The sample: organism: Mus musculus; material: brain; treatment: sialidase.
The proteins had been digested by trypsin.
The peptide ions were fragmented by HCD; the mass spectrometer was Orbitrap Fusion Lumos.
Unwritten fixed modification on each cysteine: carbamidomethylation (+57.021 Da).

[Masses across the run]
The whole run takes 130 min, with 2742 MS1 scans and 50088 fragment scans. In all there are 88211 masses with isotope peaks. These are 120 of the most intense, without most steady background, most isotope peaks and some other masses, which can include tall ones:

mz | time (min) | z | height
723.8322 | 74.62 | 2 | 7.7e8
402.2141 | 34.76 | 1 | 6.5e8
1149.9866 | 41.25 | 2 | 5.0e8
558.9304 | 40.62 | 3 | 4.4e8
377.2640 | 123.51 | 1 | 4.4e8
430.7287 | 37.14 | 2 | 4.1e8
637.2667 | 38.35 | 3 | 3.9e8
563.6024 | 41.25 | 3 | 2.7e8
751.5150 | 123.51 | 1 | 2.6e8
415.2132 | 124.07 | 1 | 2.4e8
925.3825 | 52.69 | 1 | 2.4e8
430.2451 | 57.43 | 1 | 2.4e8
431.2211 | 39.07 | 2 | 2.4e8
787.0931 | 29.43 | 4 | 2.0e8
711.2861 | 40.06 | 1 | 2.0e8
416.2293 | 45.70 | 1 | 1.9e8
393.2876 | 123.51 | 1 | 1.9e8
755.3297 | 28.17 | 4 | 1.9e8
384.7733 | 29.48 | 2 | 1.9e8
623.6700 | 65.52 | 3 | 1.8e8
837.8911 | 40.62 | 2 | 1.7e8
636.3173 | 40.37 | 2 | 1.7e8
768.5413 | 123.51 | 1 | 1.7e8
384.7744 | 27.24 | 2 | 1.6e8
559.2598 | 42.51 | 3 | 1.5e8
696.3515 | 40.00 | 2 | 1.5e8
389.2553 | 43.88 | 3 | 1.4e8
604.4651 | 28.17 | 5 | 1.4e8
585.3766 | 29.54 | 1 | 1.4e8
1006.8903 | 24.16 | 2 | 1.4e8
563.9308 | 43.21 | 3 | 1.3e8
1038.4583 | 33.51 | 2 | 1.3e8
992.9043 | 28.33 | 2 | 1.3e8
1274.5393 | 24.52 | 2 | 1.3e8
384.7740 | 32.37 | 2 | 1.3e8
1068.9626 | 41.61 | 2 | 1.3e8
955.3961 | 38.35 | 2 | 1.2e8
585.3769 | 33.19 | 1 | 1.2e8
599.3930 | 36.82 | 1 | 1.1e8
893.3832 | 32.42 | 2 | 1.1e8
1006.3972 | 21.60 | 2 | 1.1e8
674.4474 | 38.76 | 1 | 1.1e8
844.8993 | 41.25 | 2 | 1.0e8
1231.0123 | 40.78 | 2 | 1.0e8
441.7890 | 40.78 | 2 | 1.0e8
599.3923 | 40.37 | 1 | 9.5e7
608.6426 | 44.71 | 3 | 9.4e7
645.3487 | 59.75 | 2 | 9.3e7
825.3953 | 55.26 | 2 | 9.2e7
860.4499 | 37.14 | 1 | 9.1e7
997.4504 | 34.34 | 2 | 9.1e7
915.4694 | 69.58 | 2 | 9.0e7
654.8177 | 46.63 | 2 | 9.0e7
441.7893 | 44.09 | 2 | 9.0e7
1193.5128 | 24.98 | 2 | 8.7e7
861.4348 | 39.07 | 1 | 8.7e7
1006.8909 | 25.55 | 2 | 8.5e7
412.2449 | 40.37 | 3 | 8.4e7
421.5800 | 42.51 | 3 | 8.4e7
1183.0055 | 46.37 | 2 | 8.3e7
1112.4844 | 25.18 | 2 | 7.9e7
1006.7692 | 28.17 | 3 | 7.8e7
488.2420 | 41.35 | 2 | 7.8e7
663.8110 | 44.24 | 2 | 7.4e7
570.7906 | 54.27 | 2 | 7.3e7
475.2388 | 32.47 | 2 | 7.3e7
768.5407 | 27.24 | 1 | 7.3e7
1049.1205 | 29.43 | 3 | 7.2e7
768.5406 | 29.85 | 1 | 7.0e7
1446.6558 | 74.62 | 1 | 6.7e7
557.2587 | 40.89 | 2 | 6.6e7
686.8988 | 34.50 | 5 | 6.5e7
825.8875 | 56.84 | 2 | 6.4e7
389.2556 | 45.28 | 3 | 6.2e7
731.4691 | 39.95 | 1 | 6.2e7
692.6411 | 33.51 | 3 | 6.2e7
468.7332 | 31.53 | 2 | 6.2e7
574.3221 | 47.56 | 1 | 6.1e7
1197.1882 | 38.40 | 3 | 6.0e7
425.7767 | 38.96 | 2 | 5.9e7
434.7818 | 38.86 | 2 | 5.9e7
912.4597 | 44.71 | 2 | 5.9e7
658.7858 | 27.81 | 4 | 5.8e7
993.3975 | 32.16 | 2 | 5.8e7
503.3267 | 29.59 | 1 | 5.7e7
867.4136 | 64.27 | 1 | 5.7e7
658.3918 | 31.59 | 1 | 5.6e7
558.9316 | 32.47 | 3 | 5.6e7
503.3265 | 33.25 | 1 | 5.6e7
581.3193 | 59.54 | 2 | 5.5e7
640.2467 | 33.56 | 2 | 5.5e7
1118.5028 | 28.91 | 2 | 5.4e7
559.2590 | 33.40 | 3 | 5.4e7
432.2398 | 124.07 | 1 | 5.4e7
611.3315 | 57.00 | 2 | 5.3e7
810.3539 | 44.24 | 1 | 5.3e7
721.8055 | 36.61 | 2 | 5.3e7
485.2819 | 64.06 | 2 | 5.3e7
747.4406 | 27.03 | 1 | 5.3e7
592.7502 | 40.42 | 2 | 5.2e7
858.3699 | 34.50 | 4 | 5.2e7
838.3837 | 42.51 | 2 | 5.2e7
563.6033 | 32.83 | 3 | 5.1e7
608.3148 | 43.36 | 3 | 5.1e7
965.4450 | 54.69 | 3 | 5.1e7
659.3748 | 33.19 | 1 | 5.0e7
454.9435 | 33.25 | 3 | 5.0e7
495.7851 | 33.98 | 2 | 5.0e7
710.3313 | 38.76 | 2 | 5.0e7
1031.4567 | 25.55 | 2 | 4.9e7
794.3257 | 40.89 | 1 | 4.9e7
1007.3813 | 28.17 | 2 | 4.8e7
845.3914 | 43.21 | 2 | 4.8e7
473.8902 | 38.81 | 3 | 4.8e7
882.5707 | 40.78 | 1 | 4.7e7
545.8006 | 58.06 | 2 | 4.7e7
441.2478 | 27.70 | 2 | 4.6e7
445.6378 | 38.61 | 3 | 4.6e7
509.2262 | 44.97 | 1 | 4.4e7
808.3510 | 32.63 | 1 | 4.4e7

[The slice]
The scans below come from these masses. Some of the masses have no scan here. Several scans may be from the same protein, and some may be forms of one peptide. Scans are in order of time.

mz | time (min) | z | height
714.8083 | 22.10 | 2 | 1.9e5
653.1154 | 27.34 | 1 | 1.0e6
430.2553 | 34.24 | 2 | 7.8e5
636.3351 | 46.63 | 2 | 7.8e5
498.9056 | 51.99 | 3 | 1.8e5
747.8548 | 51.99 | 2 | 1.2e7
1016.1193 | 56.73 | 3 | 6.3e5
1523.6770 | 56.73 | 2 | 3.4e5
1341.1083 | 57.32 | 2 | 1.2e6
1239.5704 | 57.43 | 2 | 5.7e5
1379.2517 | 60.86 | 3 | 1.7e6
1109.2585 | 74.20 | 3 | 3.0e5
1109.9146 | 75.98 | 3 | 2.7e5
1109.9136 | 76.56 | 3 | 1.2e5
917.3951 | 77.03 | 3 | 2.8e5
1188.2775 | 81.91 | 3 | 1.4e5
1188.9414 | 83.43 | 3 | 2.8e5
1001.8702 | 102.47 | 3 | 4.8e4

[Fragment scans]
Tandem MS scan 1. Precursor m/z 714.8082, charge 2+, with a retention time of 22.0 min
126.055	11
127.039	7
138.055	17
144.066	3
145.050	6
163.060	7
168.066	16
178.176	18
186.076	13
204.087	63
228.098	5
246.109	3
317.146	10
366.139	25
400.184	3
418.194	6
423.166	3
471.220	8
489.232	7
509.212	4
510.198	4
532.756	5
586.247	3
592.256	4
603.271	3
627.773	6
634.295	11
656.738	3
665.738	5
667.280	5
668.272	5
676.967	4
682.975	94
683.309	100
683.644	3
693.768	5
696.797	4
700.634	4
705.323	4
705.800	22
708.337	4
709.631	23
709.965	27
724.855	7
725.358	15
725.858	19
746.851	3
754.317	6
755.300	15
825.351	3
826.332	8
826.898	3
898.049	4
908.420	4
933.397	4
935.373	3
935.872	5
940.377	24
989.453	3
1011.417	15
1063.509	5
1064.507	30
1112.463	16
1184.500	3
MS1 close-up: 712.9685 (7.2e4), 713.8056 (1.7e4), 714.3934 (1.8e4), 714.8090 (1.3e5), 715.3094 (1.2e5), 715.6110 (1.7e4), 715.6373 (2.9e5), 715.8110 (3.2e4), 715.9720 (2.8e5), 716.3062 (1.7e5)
What each peak is:
y4 509.212
y6 667.280
y7 754.317
y8 825.351
y9 940.377
y10 1011.417
y11 1112.463
y12 2+ 592.256
y13 2+ 627.773
b3 246.109
b4 317.146
b5 418.194
b6 489.232
b3-H2O 228.098
b5-H2O 400.184
b6-H2O 471.220
b7-H2O 586.247
precursor-H2O 2+ 705.800
ID: SSAATAN(deam)ASSASCSR [75%]
Protein: Cytoskeleton-associated protein 4 (Ckap4, Q8BMK4), if the peptide is right

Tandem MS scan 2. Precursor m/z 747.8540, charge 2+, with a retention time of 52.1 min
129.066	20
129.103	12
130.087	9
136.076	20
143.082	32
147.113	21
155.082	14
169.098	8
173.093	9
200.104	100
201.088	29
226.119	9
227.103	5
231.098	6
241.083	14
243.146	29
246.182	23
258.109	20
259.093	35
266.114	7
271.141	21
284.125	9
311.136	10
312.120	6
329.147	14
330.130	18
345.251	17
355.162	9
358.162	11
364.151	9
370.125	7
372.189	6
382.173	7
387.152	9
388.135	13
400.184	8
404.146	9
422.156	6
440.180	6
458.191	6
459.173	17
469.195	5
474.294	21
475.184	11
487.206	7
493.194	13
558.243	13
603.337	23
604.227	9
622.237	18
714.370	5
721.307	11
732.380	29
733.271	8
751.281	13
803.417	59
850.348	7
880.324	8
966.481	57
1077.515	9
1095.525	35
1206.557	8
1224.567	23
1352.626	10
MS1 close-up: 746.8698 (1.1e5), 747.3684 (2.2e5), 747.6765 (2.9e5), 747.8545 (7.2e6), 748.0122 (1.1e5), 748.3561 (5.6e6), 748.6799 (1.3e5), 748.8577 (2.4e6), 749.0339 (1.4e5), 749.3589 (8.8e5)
What each peak is:
y1 147.113
y2 246.182
y3 345.251
y4 474.294
y5 603.337
y6 732.380
y7 803.417
y8 966.481
y9 1095.525
y10 1224.567
y12 1352.626
b2 143.082
b3 200.104
b4 271.141
b5 400.184
y1-H2O 129.103
y1-NH3 130.087
y6-H2O 714.370
y9-H2O 1077.515
y10-H2O 1206.557
b5-H2O 382.173
a4 243.146
a5 372.189
int(AG) 129.066
int(AE-CO) 173.093
int(AE) 201.088
int(EE-CO) 231.098
int(EE-H2O) 241.083
int(GAE) 258.109
int(EE) 259.093
int(AEE-H2O) 312.120
int(AGAE) 329.147
int(AEE) 330.130
int(Q(deam)EV) 358.162
int(EYA) 364.151
int(Q(deam)Q(deam)E-H2O) 370.125
int(GAEE) 387.152
int(Q(deam)Q(deam)E) 388.135
int(EEY-H2O) 404.146
int(EEY) 422.156
int(AQ(deam)Q(deam)E) 459.173
int(Q(deam)Q(deam)EV) 487.206
int(AEEY) 493.194
imm. Y 136.076
ID: AAGAEEYAQ(deam)Q(deam)EVVK [98%]
Protein: 2',3'-cyclic-nucleotide 3'-phosphodiesterase (Cnp, P16330)

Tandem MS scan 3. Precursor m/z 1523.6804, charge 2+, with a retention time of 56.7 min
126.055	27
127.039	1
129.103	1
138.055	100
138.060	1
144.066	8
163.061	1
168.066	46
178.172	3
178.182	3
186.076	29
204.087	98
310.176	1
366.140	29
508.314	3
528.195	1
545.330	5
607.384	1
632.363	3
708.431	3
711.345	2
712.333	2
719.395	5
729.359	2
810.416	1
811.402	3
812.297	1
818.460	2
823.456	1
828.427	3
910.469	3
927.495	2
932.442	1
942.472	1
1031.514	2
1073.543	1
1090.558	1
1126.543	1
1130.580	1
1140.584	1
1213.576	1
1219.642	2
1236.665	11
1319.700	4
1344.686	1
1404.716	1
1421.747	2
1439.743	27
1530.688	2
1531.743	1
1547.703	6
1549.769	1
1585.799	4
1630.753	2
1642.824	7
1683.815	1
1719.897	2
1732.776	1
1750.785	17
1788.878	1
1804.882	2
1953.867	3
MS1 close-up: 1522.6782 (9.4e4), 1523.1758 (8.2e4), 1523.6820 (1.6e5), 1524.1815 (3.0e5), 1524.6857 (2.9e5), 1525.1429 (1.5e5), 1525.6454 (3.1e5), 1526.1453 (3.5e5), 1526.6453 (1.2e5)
What each peak is:
y2 310.176
y4 508.314
y5 607.384
y6 708.431
y7 823.456
b6 729.359
b7 828.427
b8 927.495
b9 1090.558
y1-H2O 129.103
b6-H2O 711.345
b6-NH3 712.333
b7-H2O 810.416
b7-NH3 811.402
b8-NH3 910.469
ox HexNAc fragment 138.055
ox HexNAc fragment 144.066
ox HexNAc-2H2O 168.066
ox HexNAc-H2O 186.076
ox HexNAc 204.087
ox HexHexNAc 366.140
ox Hex2HexNAc 528.195
Y0 1236.665
Y1 1439.743
Y1+Fuc 1585.799
Y2 1642.824
Y2+Fuc 1788.878
Y3 1804.882
ID: WINDTVVVYK plus an N-glycan near 1810 Da; its composition is open [90%]
Protein: Inactive dipeptidyl peptidase 10 (Dpp10, Q6NXK7)

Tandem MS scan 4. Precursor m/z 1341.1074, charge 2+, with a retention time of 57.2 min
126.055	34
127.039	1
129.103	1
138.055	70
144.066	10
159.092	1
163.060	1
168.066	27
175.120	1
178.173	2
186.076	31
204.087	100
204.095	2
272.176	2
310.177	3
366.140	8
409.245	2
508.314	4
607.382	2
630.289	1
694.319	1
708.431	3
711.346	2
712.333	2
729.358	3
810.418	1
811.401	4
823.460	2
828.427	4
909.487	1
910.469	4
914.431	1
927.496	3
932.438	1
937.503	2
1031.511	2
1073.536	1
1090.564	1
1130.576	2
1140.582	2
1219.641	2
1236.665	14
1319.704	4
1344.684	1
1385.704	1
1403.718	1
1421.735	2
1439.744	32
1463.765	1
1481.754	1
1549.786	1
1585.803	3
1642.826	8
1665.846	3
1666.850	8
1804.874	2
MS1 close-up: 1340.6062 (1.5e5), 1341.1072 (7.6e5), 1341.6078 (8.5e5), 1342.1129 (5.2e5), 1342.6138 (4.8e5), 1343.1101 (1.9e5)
What each peak is:
y2 310.177
y3 409.245
y4 508.314
y5 607.382
y6 708.431
y7 823.460
y8 937.503
b5 630.289
b6 729.358
b7 828.427
b8 927.496
b9 1090.564
y1-H2O 129.103
b6-H2O 711.346
b6-NH3 712.333
b7-H2O 810.418
b7-NH3 811.401
b8-H2O 909.487
b8-NH3 910.469
b9-NH3 1073.536
a2 272.176
ox HexNAc fragment 138.055
ox HexNAc fragment 144.066
ox HexNAc-2H2O 168.066
ox HexNAc-H2O 186.076
ox HexNAc 204.087
ox HexHexNAc 366.140
Y0 1236.665
Y1 1439.744
Y1+Fuc 1585.803
Y2 1642.826
Y3 1804.874
imm. W 159.092
ID: WIN(HexNAc4Hex3Fuc1)DTVVVYK [90%]
Protein: Inactive dipeptidyl peptidase 10 (Dpp10, Q6NXK7)

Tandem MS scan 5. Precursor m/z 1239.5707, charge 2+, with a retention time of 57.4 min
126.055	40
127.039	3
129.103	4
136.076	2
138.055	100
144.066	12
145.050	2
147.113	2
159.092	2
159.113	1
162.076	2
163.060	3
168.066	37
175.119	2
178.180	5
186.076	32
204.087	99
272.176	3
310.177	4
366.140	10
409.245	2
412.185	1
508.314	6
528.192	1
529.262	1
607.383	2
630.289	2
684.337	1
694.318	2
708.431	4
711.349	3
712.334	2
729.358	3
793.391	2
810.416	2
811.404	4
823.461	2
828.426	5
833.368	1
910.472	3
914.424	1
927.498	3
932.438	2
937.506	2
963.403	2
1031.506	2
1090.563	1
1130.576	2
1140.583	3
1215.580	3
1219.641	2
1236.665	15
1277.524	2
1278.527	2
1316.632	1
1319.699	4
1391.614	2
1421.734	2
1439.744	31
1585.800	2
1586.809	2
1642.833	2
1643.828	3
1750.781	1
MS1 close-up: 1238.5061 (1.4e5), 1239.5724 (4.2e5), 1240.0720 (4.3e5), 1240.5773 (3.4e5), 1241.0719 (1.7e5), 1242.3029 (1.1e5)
What each peak is:
y1 147.113
y2 310.177
y3 409.245
y4 508.314
y5 607.383
y6 708.431
y7 823.461
y8 937.506
b5 630.289
b6 729.358
b7 828.426
b8 927.498
b9 1090.563
y1-H2O 129.103
b6-H2O 711.349
b6-NH3 712.334
b7-H2O 810.416
b7-NH3 811.404
b8-NH3 910.472
a2 272.176
ox HexNAc fragment 138.055
ox HexNAc fragment 144.066
ox HexNAc-2H2O 168.066
ox HexNAc-H2O 186.076
ox HexNAc 204.087
ox HexHexNAc 366.140
ox Hex2HexNAc 528.192
Y0 1236.665
Y1 1439.744
Y1+Fuc 1585.800
Y2 1642.833
imm. Y 136.076
imm. W 159.092
Y1+Fuc isotope 1586.809
Y2 isotope 1643.828
ID: WIN(HexNAc3Hex3Fuc1)DTVVVYK [90%]
Protein: Inactive dipeptidyl peptidase 10 (Dpp10, Q6NXK7)

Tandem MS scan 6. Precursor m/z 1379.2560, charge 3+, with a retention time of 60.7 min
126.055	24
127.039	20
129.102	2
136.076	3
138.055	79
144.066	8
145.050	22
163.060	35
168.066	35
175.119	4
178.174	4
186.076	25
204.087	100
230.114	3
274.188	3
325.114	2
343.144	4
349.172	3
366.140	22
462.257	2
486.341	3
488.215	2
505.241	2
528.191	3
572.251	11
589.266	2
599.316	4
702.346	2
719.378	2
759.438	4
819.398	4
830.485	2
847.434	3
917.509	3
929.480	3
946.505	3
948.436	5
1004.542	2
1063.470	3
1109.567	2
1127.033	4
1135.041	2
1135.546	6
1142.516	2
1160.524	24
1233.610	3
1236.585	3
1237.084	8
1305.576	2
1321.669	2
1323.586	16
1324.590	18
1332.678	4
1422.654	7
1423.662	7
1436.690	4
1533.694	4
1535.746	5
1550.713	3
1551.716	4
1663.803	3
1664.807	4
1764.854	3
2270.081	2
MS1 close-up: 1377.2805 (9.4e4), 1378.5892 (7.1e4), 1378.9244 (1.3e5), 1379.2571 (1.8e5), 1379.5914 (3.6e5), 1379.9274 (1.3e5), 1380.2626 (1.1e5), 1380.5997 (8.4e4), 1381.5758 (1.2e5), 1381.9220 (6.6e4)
What each peak is:
y3 349.172
y4 462.257
y5 599.316
y7 819.398
y8 948.436
y9 1063.470
y10 1160.524
y11 1323.586
y12 1422.654
y13 1550.713
y14 1663.803
y15 1764.854
b5 505.241
b7 719.378
b8 847.434
b9 946.505
b10 1109.567
y1-H2O 129.102
y10-H2O 1142.516
y10-NH3 2+ 572.251
y11-H2O 1305.576
y13-NH3 1533.694
b5-NH3 488.215
b6-NH3 589.266
b7-NH3 702.346
b9-NH3 929.480
ox HexNAc fragment 138.055
ox HexNAc fragment 144.066
ox HexNAc-2H2O 168.066
ox HexNAc-H2O 186.076
ox HexNAc 204.087
ox HexHexNAc 366.140
ox Hex2HexNAc 528.191
Y0 2+ 1135.041
Y1 2+ 1236.585
imm. Y 136.076
Y1 2+ isotope 1237.084
y11 isotope 1324.590
y12 isotope 1423.662
y13 isotope 1551.716
y14 isotope 1664.807
ID: AGVN(HexNAc6Hex4)YTLQVYPDEGYHISDK [90%]
Protein: Inactive dipeptidyl peptidase 10 (Dpp10, Q6NXK7)

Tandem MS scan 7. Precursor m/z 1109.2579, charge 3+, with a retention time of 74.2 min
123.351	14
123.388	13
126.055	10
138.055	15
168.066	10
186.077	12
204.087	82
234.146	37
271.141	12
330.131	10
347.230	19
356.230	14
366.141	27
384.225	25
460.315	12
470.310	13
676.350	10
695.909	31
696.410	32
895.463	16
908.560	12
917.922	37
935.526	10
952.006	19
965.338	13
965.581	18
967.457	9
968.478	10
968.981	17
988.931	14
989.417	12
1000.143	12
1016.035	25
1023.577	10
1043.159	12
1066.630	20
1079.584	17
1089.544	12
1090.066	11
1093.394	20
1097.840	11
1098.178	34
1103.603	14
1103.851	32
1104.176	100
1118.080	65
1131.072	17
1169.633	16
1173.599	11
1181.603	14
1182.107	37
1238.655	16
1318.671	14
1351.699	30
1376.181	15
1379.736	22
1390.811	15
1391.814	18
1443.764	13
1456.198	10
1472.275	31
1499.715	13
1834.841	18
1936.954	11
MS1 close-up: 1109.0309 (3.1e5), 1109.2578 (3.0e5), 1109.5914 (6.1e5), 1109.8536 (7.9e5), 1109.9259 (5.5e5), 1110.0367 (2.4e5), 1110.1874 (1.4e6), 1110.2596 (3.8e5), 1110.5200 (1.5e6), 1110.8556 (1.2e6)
What each peak is:
y4 470.310
y8 908.560
y9 965.581
y10 1066.630
y13 1390.811
y13 2+ 695.909
b3 271.141
b4 384.225
b19 2+ 968.478
y3-NH3 356.230
y13 2+ isotope 696.410
b19 2+ isotope 968.981
y13 isotope 1391.814
ID: GVNIGGAGSYIYEKPQTEAPQVTGPIEVPVVR [60%]
Protein: Cysteine-rich protein 2 (Crip2, Q9DCT8), if the peptide is right
Looks chimeric with: EAESCDCLQGFQLTHSLGGGTGSGM(ox)GTLLISK (3+), giving y2 234.146, b3 330.131, y3 347.230, y4 460.315, y9 935.526, b8 965.338, y11 1079.584, b9 1093.394, y15 1351.699

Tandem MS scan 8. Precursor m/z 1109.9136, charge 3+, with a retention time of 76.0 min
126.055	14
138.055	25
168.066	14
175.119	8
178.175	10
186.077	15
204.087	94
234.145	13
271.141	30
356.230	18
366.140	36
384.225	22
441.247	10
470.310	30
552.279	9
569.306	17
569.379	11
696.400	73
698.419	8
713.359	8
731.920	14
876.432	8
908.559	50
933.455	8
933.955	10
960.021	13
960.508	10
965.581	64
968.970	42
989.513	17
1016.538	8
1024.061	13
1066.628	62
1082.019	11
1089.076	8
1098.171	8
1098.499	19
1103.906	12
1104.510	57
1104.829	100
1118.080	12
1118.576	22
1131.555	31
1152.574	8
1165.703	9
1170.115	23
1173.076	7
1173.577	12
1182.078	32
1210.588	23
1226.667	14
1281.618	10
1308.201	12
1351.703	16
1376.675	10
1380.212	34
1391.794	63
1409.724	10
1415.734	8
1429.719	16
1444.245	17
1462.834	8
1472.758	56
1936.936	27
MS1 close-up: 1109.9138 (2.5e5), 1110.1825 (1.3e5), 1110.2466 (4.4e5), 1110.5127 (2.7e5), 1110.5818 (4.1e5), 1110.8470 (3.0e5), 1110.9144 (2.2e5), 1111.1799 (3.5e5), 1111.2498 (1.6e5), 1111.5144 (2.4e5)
What each peak is:
y1 175.119
y4 470.310
y5 569.379
y6 698.419
y8 908.559
y9 965.581
y10 1066.628
y11 1165.703
y13 1391.794
y13 2+ 696.400
y14 1462.834
y14 2+ 731.920
y18 2+ 960.021
y19 2+ 1024.061
y21 2+ 1170.115
y22 2+ 1226.667
y24 2+ 1351.703
y25 2+ 1380.212
y26 2+ 1415.734
y27 2+ 1444.245
y28 2+ 1472.758
b3 271.141
b4 384.225
b5 441.247
b7 569.306
b9 713.359
b10 876.432
b11 989.513
b12 1152.574
b13 1281.618
b14 1409.724
b18 2+ 933.455
b19 1936.936
b19 2+ 968.970
b21 2+ 1082.019
b22 2+ 1131.555
b23 2+ 1182.078
b24 2+ 1210.588
b28 2+ 1429.719
y3-NH3 356.230
b7-NH3 552.279
b23-H2O 2+ 1173.076
precursor-H2O 3+ 1103.906
b18 2+ isotope 933.955
b23-H2O 2+ isotope 1173.577
ID: GVNIGGAGSYIYEKPQ(deam)TEAPQ(deam)VTGPIEVPVVR [95%]
Protein: Cysteine-rich protein 2 (Crip2, Q9DCT8)

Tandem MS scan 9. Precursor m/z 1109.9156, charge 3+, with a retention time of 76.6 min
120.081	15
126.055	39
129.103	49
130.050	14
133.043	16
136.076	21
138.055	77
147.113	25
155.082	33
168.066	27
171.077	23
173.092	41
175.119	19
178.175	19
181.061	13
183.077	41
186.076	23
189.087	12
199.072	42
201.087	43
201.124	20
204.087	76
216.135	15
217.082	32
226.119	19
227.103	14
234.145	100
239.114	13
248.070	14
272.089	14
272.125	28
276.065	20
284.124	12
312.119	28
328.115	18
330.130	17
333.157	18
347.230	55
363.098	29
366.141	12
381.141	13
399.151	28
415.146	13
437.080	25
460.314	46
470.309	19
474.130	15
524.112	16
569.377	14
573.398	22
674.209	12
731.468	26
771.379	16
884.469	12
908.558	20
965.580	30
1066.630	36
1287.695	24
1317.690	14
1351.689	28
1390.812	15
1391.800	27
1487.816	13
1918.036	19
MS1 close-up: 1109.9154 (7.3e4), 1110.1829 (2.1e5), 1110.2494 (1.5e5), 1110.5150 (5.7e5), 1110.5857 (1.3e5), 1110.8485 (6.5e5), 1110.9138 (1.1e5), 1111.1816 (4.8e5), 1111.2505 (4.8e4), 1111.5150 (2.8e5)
What each peak is:
y1 175.119
y4 470.309
y5 569.377
y8 908.558
y9 965.580
y10 1066.630
y13 1390.812
y18 1918.036
b3 272.125
a2 129.103
imm. Y 136.076
ID: GVN(deam)IGGAGSYIYEKPQ(deam)TEAPQVTGPIEVPVVR [40%] or GVN(deam)IGGAGSYIYEKPQTEAPQ(deam)VTGPIEVPVVR [25%] or GVN(deam)IGGAGSYIYEKPQTEAPQVTGPIEVPVVR as its M+1 isotope [20%]
Protein: Cysteine-rich protein 2 (Crip2, Q9DCT8)

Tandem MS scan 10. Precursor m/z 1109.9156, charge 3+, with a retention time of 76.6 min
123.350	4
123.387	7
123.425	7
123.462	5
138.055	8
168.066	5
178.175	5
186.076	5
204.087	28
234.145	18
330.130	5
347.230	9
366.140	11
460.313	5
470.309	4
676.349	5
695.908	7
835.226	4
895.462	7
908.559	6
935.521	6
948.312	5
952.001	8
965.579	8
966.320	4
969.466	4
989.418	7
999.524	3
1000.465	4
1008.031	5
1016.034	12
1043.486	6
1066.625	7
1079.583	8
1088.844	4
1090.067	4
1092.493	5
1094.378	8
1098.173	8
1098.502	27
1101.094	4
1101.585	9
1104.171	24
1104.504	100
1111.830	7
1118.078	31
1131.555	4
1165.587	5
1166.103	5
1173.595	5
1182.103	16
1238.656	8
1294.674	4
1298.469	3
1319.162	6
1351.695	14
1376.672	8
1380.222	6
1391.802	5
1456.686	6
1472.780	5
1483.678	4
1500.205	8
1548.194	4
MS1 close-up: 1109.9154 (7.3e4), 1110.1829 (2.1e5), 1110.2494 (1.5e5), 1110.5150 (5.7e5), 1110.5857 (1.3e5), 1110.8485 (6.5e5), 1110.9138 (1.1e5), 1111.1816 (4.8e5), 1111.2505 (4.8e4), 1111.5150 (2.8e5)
What each peak is: no ion series assigned
ID: unassigned

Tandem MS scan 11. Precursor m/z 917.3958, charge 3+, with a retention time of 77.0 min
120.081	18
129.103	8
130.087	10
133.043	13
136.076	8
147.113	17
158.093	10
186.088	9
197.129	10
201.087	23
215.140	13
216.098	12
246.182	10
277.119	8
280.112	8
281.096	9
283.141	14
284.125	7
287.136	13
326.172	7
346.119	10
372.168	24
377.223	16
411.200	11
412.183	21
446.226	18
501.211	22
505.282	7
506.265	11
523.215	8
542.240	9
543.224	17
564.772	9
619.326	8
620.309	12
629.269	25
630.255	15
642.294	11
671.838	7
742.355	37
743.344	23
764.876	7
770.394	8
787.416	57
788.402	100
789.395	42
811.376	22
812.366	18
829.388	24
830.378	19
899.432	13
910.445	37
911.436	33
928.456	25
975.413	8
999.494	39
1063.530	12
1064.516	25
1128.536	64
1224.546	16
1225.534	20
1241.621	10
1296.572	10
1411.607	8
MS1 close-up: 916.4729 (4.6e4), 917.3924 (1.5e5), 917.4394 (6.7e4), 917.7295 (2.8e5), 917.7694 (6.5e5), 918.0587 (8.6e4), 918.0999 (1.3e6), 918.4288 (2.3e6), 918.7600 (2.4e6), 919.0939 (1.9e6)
What each peak is:
b3 372.168
b4 501.211
b5 629.269
b6 742.355
b7 829.388
b8 928.456
b9 999.494
b10 1128.536
b10 2+ 564.772
b11 1241.621
b12 2+ 671.838
b7-H2O 811.376
b7-NH3 812.366
b8-H2O 910.445
b8-NH3 911.436
imm. F 120.081
imm. C(cam) 133.043
imm. Y 136.076
ID: AYHEQLSVAEITS(ph)SCFEPNNQM(ox)V [50%] or AYHEQLSVAEITSS(ph)CFEPNNQM(ox)V [35%]
Protein: Tubulin alpha-4 chain (P09643, Gallus gallus)

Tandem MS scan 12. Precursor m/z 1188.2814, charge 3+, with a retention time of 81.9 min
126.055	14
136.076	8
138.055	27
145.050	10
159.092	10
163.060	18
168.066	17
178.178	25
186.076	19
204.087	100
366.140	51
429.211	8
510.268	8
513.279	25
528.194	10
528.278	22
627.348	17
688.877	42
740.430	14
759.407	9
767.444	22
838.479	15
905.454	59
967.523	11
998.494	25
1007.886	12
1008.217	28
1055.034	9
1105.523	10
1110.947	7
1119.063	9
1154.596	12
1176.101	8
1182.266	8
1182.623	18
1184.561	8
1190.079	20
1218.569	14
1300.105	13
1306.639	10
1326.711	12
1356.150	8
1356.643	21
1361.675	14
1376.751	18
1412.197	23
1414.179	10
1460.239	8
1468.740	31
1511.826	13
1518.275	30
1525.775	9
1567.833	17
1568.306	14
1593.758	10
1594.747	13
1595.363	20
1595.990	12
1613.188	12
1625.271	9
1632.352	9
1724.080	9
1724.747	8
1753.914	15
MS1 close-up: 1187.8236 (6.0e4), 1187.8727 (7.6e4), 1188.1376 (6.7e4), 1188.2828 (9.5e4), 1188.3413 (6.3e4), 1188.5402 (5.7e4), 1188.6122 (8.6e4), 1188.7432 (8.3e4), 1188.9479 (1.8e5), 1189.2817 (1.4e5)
What each peak is:
y5 513.279
y18 2+ 905.454
y19 2+ 998.494
y20 2+ 1055.034
y21 2+ 1119.063
y25 2+ 1361.675
y26 2+ 1412.197
y27 2+ 1468.740
y28 2+ 1518.275
y33 3+ 1154.596
b5 429.211
b6 528.278
b7 627.348
b8 740.430
b15 1567.833
b16 1753.914
b29 2+ 1525.775
b6-H2O 510.268
b28-H2O 2+ 1460.239
precursor-H2O 3+ 1182.266
imm. W 159.092
ID: TAGAQVVLTDQELQLWPSDLDKPSASEGLPPGSR [90%]
Protein: 2',3'-cyclic-nucleotide 3'-phosphodiesterase (Cnp, P16330)

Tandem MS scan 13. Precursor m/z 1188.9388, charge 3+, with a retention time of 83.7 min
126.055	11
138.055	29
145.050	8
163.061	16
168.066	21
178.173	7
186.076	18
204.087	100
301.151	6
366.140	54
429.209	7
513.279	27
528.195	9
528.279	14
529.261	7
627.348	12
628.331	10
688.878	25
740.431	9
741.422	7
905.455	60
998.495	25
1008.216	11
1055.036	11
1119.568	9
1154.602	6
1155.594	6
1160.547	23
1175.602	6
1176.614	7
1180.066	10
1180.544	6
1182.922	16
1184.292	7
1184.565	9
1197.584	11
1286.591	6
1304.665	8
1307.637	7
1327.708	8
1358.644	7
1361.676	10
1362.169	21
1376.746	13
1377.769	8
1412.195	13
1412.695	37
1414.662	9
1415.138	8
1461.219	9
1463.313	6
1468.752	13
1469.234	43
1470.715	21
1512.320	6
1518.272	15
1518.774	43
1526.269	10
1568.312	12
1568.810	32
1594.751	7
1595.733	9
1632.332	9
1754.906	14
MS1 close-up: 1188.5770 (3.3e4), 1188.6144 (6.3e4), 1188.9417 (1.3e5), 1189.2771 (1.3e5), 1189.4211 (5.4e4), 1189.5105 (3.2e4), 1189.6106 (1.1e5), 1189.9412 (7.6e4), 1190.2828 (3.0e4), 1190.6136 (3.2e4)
What each peak is:
y5 513.279
y18 2+ 905.455
y19 2+ 998.495
y20 2+ 1055.036
y21 2+ 1119.568
y24 2+ 1304.665
y25 2+ 1362.169
y26 2+ 1412.695
y27 2+ 1469.234
y28 2+ 1518.774
y29 2+ 1568.312
y30 2+ 1632.332
b4 301.151
b5 429.209
b6 528.279
b7 627.348
b8 740.431
b15 1568.810
b16 1754.906
b29 2+ 1526.269
b28-NH3 2+ 1461.219
precursor-NH3 3+ 1182.922
ID: TAGAQVVLTDQELQ(deam)LWPSDLDKPSASEGLPPGSR as its M+1 isotope [90%]
Protein: 2',3'-cyclic-nucleotide 3'-phosphodiesterase (Cnp, P16330)

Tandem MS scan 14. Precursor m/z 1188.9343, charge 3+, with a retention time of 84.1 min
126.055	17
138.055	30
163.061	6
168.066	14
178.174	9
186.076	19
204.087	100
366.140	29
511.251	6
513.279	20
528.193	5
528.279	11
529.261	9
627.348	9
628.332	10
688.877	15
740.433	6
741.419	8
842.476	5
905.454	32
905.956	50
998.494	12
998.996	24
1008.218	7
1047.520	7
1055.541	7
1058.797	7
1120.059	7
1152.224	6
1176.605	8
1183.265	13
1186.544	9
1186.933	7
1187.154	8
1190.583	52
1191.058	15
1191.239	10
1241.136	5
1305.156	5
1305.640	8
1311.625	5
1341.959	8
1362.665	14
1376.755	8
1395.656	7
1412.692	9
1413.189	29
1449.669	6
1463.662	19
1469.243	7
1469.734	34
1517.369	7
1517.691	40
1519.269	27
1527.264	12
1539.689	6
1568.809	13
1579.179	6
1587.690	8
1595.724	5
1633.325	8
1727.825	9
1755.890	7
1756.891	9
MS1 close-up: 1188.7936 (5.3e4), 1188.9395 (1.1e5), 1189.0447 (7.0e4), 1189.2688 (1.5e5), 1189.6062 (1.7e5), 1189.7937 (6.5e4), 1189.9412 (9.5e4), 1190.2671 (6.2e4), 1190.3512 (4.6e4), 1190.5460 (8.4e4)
What each peak is: no ion series assigned
ID: unknown

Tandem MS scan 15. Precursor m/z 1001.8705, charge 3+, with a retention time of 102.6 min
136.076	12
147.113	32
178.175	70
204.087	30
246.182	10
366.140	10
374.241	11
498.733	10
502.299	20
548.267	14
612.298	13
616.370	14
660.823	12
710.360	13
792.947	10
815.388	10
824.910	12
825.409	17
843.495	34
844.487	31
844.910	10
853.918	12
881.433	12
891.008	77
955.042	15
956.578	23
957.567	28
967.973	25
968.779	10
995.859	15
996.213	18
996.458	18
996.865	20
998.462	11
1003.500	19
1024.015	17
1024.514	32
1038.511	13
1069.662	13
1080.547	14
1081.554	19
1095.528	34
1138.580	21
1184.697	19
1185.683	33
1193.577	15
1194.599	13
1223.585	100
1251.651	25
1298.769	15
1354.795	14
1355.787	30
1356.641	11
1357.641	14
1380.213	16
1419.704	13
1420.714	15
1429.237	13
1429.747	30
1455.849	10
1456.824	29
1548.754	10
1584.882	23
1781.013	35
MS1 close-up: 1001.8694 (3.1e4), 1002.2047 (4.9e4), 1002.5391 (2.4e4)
What each peak is:
y1 147.113
y2 246.182
y3 374.241
y4 502.299
y7 843.495
y8 956.578
y9 1069.662
y10 1184.697
y12 1354.795
y13 1455.849
y14 1584.882
y14 2+ 792.947
y16 1781.013
y16 2+ 891.008
y17 2+ 955.042
b9 881.433
b10 996.458
b10 2+ 498.733
b11 1095.528
b11 2+ 548.267
b12 1223.585
b12 2+ 612.298
b13 2+ 660.823
b14 1419.704
b14 2+ 710.360
b15 1548.754
b16 2+ 825.409
b17 2+ 853.918
b19 2+ 967.973
b20 2+ 1024.514
b22 2+ 1138.580
b24 2+ 1251.651
b27 2+ 1429.237
b17-H2O 2+ 844.910
precursor-H2O 3+ 995.859
b14 isotope 1420.714
b27 2+ isotope 1429.747
ID: AHVTLGCAADVQPVQ(deam)TGLDLLDILQQVK [98%]
Protein: 2',3'-cyclic-nucleotide 3'-phosphodiesterase (Cnp, P16330)

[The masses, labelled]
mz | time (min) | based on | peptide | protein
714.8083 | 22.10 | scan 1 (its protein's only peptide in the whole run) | SSAATAN(deam)ASSASCSR (uncertain) | Ckap4, if the peptide is right (rests on one peptide)
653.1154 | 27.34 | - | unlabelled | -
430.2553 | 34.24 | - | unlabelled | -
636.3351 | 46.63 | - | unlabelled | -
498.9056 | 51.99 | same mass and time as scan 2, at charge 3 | AAGAEEYAQ(deam)Q(deam)EVVK | Cnp
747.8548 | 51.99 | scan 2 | AAGAEEYAQ(deam)Q(deam)EVVK | Cnp
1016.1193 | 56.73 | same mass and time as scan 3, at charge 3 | WINDTVVVYK, glycosylated (about 1810 Da of glycan, composition uncertain) | Dpp10
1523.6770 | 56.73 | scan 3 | WINDTVVVYK carrying about 1810 Da of N-glycan of unsettled composition | Dpp10
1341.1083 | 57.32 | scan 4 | WIN(HexNAc4Hex3Fuc1)DTVVVYK | Dpp10
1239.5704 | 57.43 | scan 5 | WIN(HexNAc3Hex3Fuc1)DTVVVYK | Dpp10
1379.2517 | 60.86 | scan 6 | AGVN(HexNAc6Hex4)YTLQVYPDEGYHISDK | Dpp10
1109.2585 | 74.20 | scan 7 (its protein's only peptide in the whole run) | GVNIGGAGSYIYEKPQTEAPQVTGPIEVPVVR (uncertain) | Crip2, if the peptide is right (rests on one peptide)
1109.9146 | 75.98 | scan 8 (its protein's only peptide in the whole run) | GVNIGGAGSYIYEKPQ(deam)TEAPQ(deam)VTGPIEVPVVR | Crip2 (rests on one peptide)
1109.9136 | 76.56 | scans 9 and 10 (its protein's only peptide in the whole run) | GVN(deam)IGGAGSYIYEKPQ(deam)TEAPQVTGPIEVPVVR (modification uncertain) | Crip2 (rests on one peptide)
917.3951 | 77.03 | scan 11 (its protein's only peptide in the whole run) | AYHEQLSVAEITS(ph)SCFEPNNQM(ox)V (site uncertain) | Tubulin alpha-4 chain (P09643) (rests on one peptide)
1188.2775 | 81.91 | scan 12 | TAGAQVVLTDQELQLWPSDLDKPSASEGLPPGSR | Cnp
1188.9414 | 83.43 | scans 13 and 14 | TAGAQVVLTDQELQ(deam)LWPSDLDKPSASEGLPPGSR as its M+1 isotope | Cnp
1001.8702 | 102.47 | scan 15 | AHVTLGCAADVQPVQ(deam)TGLDLLDILQQVK | Cnp

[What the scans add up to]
- Scans 2, 12, 13 and 15: 3 peptides of 2',3'-cyclic-nucleotide 3'-phosphodiesterase (Cnp, P16330). These scans cover residues 261-274 and 294-355 of its 420 residues.
- Scans 3, 4, 5 and 6: 2 peptides of Inactive dipeptidyl peptidase 10 (Dpp10, Q6NXK7). These scans cover residues 89-98 and 746-765 of its 797 residues.